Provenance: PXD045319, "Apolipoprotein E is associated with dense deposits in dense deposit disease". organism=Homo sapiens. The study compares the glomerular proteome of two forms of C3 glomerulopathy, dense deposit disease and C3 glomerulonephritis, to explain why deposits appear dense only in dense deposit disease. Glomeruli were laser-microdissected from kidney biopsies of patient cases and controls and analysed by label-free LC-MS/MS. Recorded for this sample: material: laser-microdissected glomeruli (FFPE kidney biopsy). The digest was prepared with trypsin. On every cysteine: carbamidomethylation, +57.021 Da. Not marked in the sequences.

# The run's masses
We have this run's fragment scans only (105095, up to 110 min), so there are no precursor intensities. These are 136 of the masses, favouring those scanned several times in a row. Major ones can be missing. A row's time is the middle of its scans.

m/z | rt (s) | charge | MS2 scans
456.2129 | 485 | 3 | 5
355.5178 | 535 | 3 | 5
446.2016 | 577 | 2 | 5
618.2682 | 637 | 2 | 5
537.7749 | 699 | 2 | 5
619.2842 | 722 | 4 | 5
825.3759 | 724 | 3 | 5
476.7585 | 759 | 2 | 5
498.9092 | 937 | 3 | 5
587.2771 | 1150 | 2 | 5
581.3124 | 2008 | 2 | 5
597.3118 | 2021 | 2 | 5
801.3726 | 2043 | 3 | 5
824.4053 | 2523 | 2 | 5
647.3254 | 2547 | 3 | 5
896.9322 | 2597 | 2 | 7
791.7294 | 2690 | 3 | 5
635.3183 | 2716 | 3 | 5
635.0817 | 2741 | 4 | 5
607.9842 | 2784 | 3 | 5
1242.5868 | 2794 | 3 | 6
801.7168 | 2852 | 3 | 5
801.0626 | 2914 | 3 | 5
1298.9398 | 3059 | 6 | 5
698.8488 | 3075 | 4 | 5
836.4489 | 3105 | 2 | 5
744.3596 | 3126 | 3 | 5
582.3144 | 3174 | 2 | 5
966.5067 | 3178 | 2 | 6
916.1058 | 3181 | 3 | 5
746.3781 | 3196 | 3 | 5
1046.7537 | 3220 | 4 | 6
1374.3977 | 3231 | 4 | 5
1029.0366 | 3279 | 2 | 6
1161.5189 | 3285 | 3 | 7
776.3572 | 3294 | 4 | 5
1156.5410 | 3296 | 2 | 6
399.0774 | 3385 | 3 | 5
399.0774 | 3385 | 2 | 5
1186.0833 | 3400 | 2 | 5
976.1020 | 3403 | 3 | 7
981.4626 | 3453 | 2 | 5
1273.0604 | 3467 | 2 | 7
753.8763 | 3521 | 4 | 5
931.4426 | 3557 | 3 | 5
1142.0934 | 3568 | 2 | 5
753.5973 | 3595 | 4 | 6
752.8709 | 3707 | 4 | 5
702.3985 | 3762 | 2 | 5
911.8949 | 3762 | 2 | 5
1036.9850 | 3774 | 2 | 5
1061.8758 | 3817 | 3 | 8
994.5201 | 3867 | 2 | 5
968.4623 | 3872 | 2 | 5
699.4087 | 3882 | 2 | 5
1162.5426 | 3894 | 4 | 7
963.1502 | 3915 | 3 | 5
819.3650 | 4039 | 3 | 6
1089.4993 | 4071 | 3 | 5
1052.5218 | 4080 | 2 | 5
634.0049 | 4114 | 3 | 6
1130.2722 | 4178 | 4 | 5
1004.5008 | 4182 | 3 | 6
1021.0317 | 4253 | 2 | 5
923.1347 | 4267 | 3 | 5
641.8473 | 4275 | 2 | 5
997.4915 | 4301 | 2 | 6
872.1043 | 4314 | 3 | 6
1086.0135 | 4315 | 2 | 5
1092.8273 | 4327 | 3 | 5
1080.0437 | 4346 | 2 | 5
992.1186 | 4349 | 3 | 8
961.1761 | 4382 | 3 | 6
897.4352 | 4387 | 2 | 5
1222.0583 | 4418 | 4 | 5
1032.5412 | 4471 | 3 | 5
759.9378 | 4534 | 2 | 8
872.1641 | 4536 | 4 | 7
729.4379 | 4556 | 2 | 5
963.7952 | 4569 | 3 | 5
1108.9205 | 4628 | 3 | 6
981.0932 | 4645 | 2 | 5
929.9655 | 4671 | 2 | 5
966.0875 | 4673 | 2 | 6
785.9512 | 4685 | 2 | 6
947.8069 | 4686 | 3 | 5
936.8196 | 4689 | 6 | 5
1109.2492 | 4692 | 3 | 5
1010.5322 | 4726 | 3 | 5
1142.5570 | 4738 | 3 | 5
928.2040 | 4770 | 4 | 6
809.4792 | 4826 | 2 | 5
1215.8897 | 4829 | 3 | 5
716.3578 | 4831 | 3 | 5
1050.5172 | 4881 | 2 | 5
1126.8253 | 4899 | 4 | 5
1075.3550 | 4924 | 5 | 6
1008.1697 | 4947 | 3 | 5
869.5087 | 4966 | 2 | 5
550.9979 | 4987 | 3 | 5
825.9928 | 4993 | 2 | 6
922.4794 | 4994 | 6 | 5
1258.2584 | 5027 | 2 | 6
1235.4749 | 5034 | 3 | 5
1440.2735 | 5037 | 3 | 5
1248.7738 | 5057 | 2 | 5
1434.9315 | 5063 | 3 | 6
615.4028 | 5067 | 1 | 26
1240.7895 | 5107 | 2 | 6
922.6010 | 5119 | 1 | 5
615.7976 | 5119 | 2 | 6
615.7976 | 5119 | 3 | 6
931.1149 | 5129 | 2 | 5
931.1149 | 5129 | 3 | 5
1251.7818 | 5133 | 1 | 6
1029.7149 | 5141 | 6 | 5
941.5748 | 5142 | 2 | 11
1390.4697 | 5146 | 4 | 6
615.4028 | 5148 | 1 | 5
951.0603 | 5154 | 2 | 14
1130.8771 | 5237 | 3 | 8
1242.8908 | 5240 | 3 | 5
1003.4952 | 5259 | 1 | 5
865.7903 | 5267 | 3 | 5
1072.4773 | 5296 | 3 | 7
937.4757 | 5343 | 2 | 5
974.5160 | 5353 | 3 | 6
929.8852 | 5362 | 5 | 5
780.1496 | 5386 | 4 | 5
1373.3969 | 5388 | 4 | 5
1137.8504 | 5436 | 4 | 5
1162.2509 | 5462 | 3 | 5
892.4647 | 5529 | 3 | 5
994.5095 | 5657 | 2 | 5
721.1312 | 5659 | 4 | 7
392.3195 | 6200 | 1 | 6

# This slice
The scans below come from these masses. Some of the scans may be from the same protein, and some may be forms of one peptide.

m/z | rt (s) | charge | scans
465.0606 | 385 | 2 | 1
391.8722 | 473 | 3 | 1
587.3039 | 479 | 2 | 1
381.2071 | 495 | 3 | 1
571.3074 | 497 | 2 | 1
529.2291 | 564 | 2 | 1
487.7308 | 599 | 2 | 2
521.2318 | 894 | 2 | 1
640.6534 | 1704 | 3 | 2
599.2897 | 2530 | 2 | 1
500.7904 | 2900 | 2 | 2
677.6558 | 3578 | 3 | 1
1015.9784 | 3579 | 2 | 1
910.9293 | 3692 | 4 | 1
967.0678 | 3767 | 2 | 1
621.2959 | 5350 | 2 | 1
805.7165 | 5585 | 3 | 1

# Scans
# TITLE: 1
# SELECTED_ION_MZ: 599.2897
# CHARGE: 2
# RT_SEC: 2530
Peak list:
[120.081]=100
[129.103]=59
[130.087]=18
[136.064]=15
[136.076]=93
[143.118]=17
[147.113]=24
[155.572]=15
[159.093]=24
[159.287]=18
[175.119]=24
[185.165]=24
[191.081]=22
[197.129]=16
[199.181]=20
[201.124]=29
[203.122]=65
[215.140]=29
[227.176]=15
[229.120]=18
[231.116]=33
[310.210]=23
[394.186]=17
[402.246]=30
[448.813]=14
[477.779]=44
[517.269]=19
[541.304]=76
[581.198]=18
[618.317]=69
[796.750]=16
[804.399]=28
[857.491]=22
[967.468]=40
Fragment annotation:
m/z 175.12: y1 +R
m/z 402.25: y4 +VAG
m/z 517.27: y5 +D
m/z 618.32: y6 +T
m/z 804.40: y7 +W
m/z 967.47: y8 +Y
m/z 231.12: b2 +MV
m/z 394.19: b3 +Y
m/z 203.12: a2
m/z 136.08: immonium Y
m/z 159.09: immonium W
Putative IDs: {"MVYWTDVAGR": "secure, 99%"}

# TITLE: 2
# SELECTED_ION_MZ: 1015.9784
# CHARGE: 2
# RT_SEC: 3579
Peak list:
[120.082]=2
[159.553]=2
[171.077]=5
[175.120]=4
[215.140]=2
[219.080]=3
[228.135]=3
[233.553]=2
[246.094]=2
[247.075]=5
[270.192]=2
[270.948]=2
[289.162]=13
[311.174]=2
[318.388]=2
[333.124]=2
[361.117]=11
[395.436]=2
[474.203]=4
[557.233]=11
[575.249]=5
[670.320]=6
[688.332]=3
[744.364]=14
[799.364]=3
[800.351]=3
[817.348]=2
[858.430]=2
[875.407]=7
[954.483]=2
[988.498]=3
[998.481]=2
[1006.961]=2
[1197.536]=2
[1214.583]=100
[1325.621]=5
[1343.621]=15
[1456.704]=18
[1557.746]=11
Fragment annotation:
m/z 175.12: y1 +R
m/z 289.16: y2 +N
m/z 744.36: y7
m/z 875.41: y8 +M
m/z 988.50: y9 +I
m/z 1214.58: y11 +PE
m/z 1343.62: y12 +E
m/z 1456.70: y13 +L
m/z 1557.75: y14 +T
m/z 247.08: b2 +DM
m/z 361.12: b3 +N
m/z 474.20: b4 +L
m/z 575.25: b5 +T
m/z 688.33: b6 +L
m/z 1325.62: y12-H2O
m/z 557.23: b5-H2O
m/z 670.32: b6-H2O
m/z 799.36: b7-H2O
m/z 800.35: b7-NH3
m/z 219.08: a2
m/z 333.12: a3
m/z 1006.96: prec-H2O²⁺
m/z 215.14: int. LT
m/z 228.14: int. NL
Putative IDs: {"DMNLTLEPEIMPAATDNR": "secure, 99%"}

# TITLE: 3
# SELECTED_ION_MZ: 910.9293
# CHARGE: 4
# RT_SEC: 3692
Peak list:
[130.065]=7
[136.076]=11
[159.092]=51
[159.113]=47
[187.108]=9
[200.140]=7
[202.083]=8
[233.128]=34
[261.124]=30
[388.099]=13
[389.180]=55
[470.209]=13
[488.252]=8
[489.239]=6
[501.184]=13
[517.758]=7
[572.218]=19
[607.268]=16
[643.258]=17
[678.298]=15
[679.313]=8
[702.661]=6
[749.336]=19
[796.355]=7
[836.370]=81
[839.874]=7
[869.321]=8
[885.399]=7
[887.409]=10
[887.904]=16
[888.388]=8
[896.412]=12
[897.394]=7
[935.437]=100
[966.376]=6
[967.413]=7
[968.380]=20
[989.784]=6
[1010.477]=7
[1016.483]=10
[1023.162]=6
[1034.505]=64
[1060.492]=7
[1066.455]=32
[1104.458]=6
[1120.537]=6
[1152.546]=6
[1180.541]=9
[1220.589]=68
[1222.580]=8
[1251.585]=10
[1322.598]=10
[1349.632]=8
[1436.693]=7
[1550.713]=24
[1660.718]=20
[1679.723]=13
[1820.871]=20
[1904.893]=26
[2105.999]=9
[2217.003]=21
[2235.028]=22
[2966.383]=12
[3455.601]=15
Fragment annotation: no ion series assigned
Putative IDs: unknown

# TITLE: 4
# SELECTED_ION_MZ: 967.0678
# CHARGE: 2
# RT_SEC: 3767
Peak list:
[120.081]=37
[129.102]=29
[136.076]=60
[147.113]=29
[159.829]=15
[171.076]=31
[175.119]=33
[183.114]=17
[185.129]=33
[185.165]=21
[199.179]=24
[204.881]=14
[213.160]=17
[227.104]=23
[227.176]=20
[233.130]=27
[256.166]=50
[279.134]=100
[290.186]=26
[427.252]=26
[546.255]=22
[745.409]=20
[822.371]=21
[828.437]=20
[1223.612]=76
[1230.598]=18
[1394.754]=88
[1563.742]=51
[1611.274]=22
Fragment annotation: no ion series assigned
Putative IDs: no reliable match

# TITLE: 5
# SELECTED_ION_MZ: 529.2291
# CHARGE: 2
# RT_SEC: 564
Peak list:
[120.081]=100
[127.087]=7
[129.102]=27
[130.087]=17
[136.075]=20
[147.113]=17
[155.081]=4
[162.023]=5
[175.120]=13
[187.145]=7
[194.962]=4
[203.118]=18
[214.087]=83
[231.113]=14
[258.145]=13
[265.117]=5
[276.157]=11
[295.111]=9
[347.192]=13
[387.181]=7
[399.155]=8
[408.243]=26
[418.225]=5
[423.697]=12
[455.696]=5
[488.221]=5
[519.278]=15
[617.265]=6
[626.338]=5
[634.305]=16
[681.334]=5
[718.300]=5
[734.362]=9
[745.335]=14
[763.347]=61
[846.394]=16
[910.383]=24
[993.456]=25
Fragment annotation:
m/z 147.11: y1 +K
m/z 276.16: y2 +E
m/z 347.19: y3 +A
m/z 519.28: y5 +TA
m/z 634.31: y6 +D
m/z 763.35: y7 +E
m/z 910.38: y8 +M(ox)
m/z 455.70: y8²⁺
m/z 295.11: b2 +FM(ox)
m/z 129.10: y1-H2O
m/z 130.09: y1-NH3
m/z 258.15: y2-H2O
m/z 745.34: y7-H2O
m/z 423.70: y8-CH4SO²⁺
m/z 231.11: b2-CH4SO
m/z 718.30: b7-CH4SO
m/z 120.08: immonium F
Putative IDs: {"FM(ox)EDTAAEK": "secure, 99%"}

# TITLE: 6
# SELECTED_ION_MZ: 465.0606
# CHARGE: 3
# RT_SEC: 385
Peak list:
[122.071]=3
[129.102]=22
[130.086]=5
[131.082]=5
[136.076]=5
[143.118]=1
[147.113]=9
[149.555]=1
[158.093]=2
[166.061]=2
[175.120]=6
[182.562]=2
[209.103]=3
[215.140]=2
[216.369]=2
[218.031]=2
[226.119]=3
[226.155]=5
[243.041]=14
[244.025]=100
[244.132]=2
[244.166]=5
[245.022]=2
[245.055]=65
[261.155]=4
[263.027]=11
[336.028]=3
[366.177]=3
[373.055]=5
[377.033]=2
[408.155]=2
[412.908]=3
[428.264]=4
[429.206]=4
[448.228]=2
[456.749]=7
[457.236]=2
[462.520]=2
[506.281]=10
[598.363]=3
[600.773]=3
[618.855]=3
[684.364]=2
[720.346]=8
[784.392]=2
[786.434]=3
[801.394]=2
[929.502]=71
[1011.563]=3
Fragment annotation: no ion series assigned
Putative IDs: no reliable match

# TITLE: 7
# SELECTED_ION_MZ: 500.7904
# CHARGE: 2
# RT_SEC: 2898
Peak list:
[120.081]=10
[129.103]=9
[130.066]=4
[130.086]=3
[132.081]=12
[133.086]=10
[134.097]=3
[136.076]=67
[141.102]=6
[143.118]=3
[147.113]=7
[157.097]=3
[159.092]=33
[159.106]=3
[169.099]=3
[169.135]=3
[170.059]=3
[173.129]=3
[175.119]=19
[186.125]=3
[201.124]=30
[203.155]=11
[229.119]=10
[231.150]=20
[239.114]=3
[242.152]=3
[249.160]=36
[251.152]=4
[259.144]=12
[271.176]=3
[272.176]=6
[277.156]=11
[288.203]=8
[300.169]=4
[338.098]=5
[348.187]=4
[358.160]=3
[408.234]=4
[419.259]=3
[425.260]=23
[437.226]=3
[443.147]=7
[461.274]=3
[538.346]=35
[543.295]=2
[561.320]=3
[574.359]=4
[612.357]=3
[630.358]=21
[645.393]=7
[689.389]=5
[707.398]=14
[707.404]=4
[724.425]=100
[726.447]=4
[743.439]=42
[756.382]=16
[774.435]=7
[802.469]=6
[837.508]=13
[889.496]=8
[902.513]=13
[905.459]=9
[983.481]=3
Fragment annotation:
m/z 175.12: y1 +R
m/z 288.20: y2 +L
m/z 425.26: y3 +H
m/z 538.35: y4 +L
m/z 724.43: y5 +W
m/z 837.51: y6 +L
m/z 419.26: y6²⁺
m/z 277.16: b2 +YL
m/z 271.18: y2-NH3
m/z 408.23: y3-NH3
m/z 707.40: y5-NH3
m/z 259.14: b2-H2O
m/z 348.19: b5-H2O²⁺
m/z 249.16: a2
m/z 251.15: int. LH
m/z 272.18: int. LW-CO
m/z 300.17: int. LW
m/z 136.08: immonium Y
m/z 159.09: immonium W
Putative IDs: {"YLWLHLR": "secure, 99%"}
Probably co-isolated: DLEALLNSK/2 at m/z 501.78, with y1 147.11, b2 229.12, b3 358.16, y4 461.27, y5 574.36, y6 645.39, y7 774.44

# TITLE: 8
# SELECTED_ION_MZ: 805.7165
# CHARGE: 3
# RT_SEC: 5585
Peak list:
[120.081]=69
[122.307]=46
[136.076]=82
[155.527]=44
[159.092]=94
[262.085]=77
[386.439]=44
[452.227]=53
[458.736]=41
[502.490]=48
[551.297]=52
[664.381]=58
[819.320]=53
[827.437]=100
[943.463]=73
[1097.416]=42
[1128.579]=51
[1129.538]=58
Fragment annotation:
m/z 452.23: y3 +NRY
m/z 551.30: y4 +V
m/z 664.38: y5 +L
m/z 827.44: y6 +Y
m/z 262.09: b2 +NM(ox)
m/z 819.32: b6
m/z 136.08: immonium Y
m/z 159.09: immonium W
Putative IDs: {"NM(ox)AWNWIQLNWDYLVNRY": "probable, 90%"}

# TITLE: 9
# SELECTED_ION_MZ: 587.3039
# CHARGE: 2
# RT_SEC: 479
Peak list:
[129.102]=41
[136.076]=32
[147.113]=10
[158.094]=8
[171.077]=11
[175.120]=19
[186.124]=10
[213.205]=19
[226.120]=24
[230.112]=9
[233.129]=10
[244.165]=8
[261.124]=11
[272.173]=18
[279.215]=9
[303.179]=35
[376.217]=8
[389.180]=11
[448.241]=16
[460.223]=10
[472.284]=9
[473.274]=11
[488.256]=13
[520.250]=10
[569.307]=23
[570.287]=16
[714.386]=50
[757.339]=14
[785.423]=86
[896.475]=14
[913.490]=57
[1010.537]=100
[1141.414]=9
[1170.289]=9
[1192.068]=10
Fragment annotation:
m/z 175.12: y1 +R
m/z 272.17: y2 +P
m/z 714.39: y7
m/z 785.42: y8 +A
m/z 913.49: y9 +Q
m/z 1010.54: y10 +P
m/z 261.12: b2 +YP
m/z 389.18: b3 +Q
m/z 460.22: b4 +A
m/z 158.09: y1-NH3
m/z 569.31: y5-NH3
m/z 896.48: y9-NH3
m/z 448.24: y9-H2O²⁺
m/z 233.13: a2
m/z 226.12: int. PQ
m/z 136.08: immonium Y
Putative IDs: {"YPQAGAGEKPR": "secure, 99%"}

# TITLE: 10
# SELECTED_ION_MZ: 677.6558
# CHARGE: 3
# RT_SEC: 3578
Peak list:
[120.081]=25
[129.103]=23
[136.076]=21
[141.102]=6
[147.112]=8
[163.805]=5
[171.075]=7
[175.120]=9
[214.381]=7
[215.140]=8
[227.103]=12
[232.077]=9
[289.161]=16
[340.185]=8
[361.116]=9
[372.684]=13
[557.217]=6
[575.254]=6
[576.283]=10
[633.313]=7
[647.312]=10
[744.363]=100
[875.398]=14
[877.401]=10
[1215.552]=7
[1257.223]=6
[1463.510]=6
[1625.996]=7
Same neutral mass as scan 2, at another charge and at about the same time. The peaks in common include scan 2's b3, b5, y1, y2, y7 and y8.
Fragment annotation:
m/z 175.12: y1 +R
m/z 289.16: y2 +N
m/z 576.28: y5 +ATD
m/z 647.31: y6 +A
m/z 744.36: y7 +P
m/z 372.68: y7²⁺
m/z 875.40: y8 +M
m/z 361.12: b3 +DMN
m/z 575.25: b5 +LT
m/z 215.14: int. LT
m/z 227.10: int. EP
m/z 340.19: int. LEP
Putative IDs: {"DMNLTLEPEIMPAATDNR": "probable, 90%"}

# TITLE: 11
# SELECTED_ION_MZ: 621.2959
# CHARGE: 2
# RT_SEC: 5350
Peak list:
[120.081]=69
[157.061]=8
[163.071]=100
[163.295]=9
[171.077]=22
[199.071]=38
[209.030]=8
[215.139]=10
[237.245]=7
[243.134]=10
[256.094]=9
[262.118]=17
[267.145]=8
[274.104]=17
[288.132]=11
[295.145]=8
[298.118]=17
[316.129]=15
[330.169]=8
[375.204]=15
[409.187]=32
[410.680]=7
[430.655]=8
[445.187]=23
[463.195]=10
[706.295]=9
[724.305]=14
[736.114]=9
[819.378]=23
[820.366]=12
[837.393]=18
Fragment annotation:
m/z 163.07: y2 +SG
m/z 316.13: b2 +EW
m/z 463.20: b3 +F
m/z 724.31: b5 +FN
m/z 837.39: b6 +L
m/z 274.10: y3-H2O
m/z 298.12: b2-H2O
m/z 445.19: b3-H2O
m/z 706.30: b5-H2O
m/z 819.38: b6-H2O
m/z 820.37: b6-NH3
m/z 288.13: a2
m/z 215.14: int. LE-CO
m/z 243.13: int. LE
m/z 262.12: int. FN
m/z 295.15: int. FF
m/z 375.20: int. FNL
m/z 409.19: int. FFN
m/z 120.08: immonium F
Putative IDs: {"EWFFNLLESG": "secure, 99%"}

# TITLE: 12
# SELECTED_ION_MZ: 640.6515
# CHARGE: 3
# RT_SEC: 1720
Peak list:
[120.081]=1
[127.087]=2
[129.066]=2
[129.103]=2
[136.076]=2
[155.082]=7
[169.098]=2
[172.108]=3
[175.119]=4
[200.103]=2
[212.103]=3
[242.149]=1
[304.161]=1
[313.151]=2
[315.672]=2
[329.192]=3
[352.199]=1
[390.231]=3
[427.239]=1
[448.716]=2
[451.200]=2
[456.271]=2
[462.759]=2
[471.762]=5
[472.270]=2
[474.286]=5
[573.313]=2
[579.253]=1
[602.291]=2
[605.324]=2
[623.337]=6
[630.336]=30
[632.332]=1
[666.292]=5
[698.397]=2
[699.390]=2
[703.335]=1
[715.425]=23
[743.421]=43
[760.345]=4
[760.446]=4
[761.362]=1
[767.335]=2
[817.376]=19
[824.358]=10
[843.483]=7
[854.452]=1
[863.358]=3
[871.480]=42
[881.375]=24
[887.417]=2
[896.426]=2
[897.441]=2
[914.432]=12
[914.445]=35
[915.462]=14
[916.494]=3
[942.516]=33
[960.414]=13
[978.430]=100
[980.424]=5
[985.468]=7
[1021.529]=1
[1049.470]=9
Fragment annotation:
m/z 175.12: y1 +R
m/z 304.16: y2 +E
m/z 451.20: y3 +M(ox)
m/z 579.25: y4 +Q
m/z 666.29: y5 +S
m/z 767.34: y6 +T
m/z 824.36: y7 +G
m/z 881.38: y8 +G
m/z 978.43: y9 +P
m/z 1049.47: y10 +A
m/z 329.19: b3 +TAR
m/z 573.31: b5 +PF
m/z 630.34: b6 +G
m/z 315.67: b6²⁺
m/z 743.42: b7 +I
m/z 871.48: b8 +Q
m/z 942.52: b9 +A
m/z 471.76: b9²⁺
m/z 602.29: y5-CH4SO
m/z 703.34: y6-CH4SO
m/z 817.38: y8-CH4SO
m/z 914.43: y9-CH4SO
m/z 960.41: y9-H2O
m/z 985.47: y10-CH4SO
m/z 155.08: b2-H2O
m/z 854.45: b8-NH3
m/z 427.24: b8-H2O²⁺
m/z 462.76: b9-H2O²⁺
m/z 715.43: a7
m/z 843.48: a8
m/z 169.10: int. AP
m/z 172.11: int. QA-CO
m/z 200.10: int. QA
m/z 212.10: int. PGG
m/z 242.15: int. IQ
m/z 313.15: int. PGGT
m/z 472.27: int. ARPF
m/z 120.08: immonium F
Putative IDs: {"TARPFGIQAPGGTSQM(ox)ER": "secure, 99%"}

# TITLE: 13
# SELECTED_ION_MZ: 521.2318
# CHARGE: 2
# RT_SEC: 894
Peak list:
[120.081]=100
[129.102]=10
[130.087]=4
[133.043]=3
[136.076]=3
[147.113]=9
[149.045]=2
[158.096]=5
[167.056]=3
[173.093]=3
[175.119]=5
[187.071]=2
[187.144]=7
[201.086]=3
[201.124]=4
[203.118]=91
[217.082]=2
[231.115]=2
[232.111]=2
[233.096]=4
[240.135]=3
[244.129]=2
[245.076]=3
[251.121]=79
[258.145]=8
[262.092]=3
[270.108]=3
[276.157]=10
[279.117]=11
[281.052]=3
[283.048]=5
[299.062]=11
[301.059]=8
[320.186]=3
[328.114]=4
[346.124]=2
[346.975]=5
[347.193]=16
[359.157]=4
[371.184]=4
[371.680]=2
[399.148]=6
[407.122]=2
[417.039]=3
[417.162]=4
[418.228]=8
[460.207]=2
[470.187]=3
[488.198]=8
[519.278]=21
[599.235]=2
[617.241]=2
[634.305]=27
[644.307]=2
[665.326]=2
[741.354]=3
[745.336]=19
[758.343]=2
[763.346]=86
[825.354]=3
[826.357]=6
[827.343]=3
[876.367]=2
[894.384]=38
Relative to scan 5, the neutral mass is about 15.99 Da lighter. The peaks in common include scan 5's y1, y2, y3, y5, y6 and y7. Shifted by that mass: that scan's b2 to 279.12, y8 to 894.38.
Fragment annotation:
m/z 147.11: y1 +K
m/z 276.16: y2 +E
m/z 347.19: y3 +A
m/z 418.23: y4 +A
m/z 519.28: y5 +T
m/z 634.31: y6 +D
m/z 763.35: y7 +E
m/z 894.38: y8 +M
m/z 279.12: b2 +FM
m/z 129.10: y1-H2O
m/z 130.09: y1-NH3
m/z 258.15: y2-H2O
m/z 745.34: y7-H2O
m/z 251.12: a2
m/z 173.09: int. TA
m/z 201.09: int. AE
m/z 217.08: int. DT
m/z 244.13: int. TAA
m/z 245.08: int. ED
m/z 328.11: int. EDT-H2O
m/z 346.12: int. EDT
m/z 359.16: int. DTAA
m/z 417.16: int. EDTA
m/z 120.08: immonium F
Putative IDs: {"FMEDTAAEK": "secure, 99%"}

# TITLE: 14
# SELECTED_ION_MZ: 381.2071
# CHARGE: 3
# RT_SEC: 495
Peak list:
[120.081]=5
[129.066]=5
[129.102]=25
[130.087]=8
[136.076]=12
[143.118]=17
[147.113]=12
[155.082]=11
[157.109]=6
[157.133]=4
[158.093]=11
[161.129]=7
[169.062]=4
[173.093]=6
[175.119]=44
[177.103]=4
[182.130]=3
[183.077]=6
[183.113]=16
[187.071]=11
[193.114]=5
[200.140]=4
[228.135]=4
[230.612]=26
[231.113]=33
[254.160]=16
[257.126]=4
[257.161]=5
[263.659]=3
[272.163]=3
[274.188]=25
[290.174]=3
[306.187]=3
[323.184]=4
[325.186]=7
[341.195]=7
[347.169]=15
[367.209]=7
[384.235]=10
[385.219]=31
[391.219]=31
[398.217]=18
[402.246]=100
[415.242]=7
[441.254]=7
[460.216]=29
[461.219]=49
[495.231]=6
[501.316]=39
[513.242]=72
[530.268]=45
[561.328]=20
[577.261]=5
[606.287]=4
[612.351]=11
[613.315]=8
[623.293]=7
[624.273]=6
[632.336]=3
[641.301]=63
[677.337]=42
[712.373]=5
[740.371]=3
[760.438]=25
Fragment annotation:
m/z 175.12: y1 +R
m/z 274.19: y2 +V
m/z 402.25: y3 +Q
m/z 501.32: y4 +V
m/z 254.16: b2 +RP
m/z 341.20: b3 +S
m/z 398.22: b4 +G
m/z 513.24: b5 +D
m/z 257.13: b5²⁺
m/z 641.30: b6 +Q
m/z 740.37: b7 +V
m/z 157.11: y1-H2O
m/z 158.09: y1-NH3
m/z 257.16: y2-NH3
m/z 384.24: y3-H2O
m/z 385.22: y3-NH3
m/z 193.11: y3-NH3²⁺
m/z 612.35: y5-NH3
m/z 323.18: b3-H2O
m/z 495.23: b5-H2O
m/z 623.29: b6-H2O
m/z 624.27: b6-NH3
m/z 712.37: a7
m/z 200.14: int. QV-CO
m/z 228.14: int. QV
Putative IDs: {"RPSGDQVQVR": "secure, 99%"}

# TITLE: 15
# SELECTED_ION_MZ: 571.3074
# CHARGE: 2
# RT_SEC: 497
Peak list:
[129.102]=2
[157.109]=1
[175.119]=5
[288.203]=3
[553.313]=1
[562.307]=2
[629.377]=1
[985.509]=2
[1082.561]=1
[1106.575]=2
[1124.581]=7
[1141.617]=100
Fragment annotation:
m/z 175.12: y1 +R
m/z 629.38: y5
m/z 985.51: y9
m/z 157.11: y1-H2O
m/z 562.31: prec-H2O²⁺
Putative IDs: {"RPSGDQVQVR": "probable, 90%"}

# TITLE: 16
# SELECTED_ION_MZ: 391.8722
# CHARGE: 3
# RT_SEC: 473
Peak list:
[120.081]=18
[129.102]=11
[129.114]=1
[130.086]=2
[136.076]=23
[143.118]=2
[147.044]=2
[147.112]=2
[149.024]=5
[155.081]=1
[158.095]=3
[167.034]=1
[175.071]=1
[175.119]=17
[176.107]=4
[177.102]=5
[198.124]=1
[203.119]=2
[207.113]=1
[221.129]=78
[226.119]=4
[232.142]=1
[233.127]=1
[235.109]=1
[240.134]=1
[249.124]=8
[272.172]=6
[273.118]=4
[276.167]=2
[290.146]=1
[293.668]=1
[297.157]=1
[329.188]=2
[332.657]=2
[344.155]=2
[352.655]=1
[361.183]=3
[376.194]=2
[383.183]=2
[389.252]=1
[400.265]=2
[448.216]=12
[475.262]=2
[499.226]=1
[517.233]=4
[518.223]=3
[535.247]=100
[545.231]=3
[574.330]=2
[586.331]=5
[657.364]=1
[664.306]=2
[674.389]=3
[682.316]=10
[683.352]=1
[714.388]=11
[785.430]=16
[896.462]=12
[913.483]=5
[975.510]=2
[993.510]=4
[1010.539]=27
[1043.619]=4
Same neutral mass as scan 9, in a different charge state and at about the same time. The peaks in common include scan 9's y1, y2, y7, y8, y9 and y10.
Fragment annotation:
m/z 175.12: y1 +R
m/z 272.17: y2 +P
m/z 400.27: y3 +K
m/z 586.33: y5 +GE
m/z 293.67: y5²⁺
m/z 657.36: y6 +A
m/z 329.19: y6²⁺
m/z 714.39: y7 +G
m/z 785.43: y8 +A
m/z 913.48: y9 +Q
m/z 1010.54: y10 +P
m/z 517.23: b5
m/z 158.10: y1-NH3
m/z 896.46: y9-NH3
m/z 993.51: y10-NH3
m/z 499.23: b5-H2O
m/z 233.13: a2
m/z 361.18: a3
m/z 297.16: int. PQA
m/z 129.11: immonium R
m/z 136.08: immonium Y
Putative IDs: {"YPQAGAGEKPR": "secure, 99%"}

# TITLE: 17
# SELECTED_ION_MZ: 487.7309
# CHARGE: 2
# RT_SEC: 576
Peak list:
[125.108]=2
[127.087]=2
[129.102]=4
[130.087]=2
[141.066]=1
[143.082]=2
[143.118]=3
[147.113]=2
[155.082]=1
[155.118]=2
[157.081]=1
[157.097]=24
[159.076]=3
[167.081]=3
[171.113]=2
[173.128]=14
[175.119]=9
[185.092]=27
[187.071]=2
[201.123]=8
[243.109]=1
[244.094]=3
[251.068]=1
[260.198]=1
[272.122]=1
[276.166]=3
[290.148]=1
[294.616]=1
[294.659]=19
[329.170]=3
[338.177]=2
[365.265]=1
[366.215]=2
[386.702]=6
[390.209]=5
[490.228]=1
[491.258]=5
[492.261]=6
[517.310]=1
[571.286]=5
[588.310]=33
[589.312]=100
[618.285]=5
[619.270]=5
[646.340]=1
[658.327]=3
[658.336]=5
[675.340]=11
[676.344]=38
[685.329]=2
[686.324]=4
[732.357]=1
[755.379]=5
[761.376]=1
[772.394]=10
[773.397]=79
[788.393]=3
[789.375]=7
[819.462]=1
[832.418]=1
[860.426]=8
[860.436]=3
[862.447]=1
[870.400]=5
Fragment annotation:
m/z 175.12: y1 +R
m/z 290.15: y2 +D
m/z 490.23: y4 +AQ(deam)
m/z 619.27: y5 +E
m/z 732.36: y6 +I
m/z 789.38: y7 +G
m/z 860.43: y8 +A
m/z 243.11: b3 +NAG
m/z 338.18: b4-H2O
Putative IDs: {"NAGIEAQ(deam)DR": "probable, 85%"}

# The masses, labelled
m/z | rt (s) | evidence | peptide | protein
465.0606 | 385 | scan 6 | unlabelled | -
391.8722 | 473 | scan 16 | YPQAGAGEKPR | ENPEP
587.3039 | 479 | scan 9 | YPQAGAGEKPR | ENPEP
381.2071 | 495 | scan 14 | RPSGDQVQVR | ENPEP
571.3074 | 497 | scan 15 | RPSGDQVQVR | ENPEP
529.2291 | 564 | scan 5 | FM(ox)EDTAAEK | ACY1
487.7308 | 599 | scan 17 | NAGIEAQ(deam)DR | SYNPO
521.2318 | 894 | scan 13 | FMEDTAAEK | ACY1
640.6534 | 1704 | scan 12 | TARPFGIQAPGGTSQM(ox)ER | SYNPO (or a close relative)
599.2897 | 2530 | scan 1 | MVYWTDVAGR | NID2
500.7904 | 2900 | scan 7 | YLWLHLR | ENPEP
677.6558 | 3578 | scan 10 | DMNLTLEPEIMPAATDNR | ACY1
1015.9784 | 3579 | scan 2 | DMNLTLEPEIMPAATDNR | ACY1
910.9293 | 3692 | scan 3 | unlabelled | -
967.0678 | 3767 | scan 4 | unlabelled | -
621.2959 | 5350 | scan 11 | EWFFNLLESG | ENPEP
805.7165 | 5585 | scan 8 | NM(ox)AWNWIQLNWDYLVNRY | ENPEP

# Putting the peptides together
- Scans 2, 5, 10 and 13: 2 peptides of Aminoacylase-1 (ACY1, Q03154). These scans cover residues 210-218 and 333-350 of its 408 residues.
- Scans 7, 8, 9, 11, 14, 15 and 16: 5 peptides of Glutamyl aminopeptidase (ENPEP, Q07075). These scans cover residues 131-137, 149-158, 865-882, 915-925 and 948-957 of its 957 residues.
- Scans 12 and 17: 2 peptides of Isoform 2 of Synaptopodin (SYNPO, Q8N3V7-2). These scans cover residues 239-256 and 670-678 of its 903 residues. 1 of the peptides could also come from a close relative.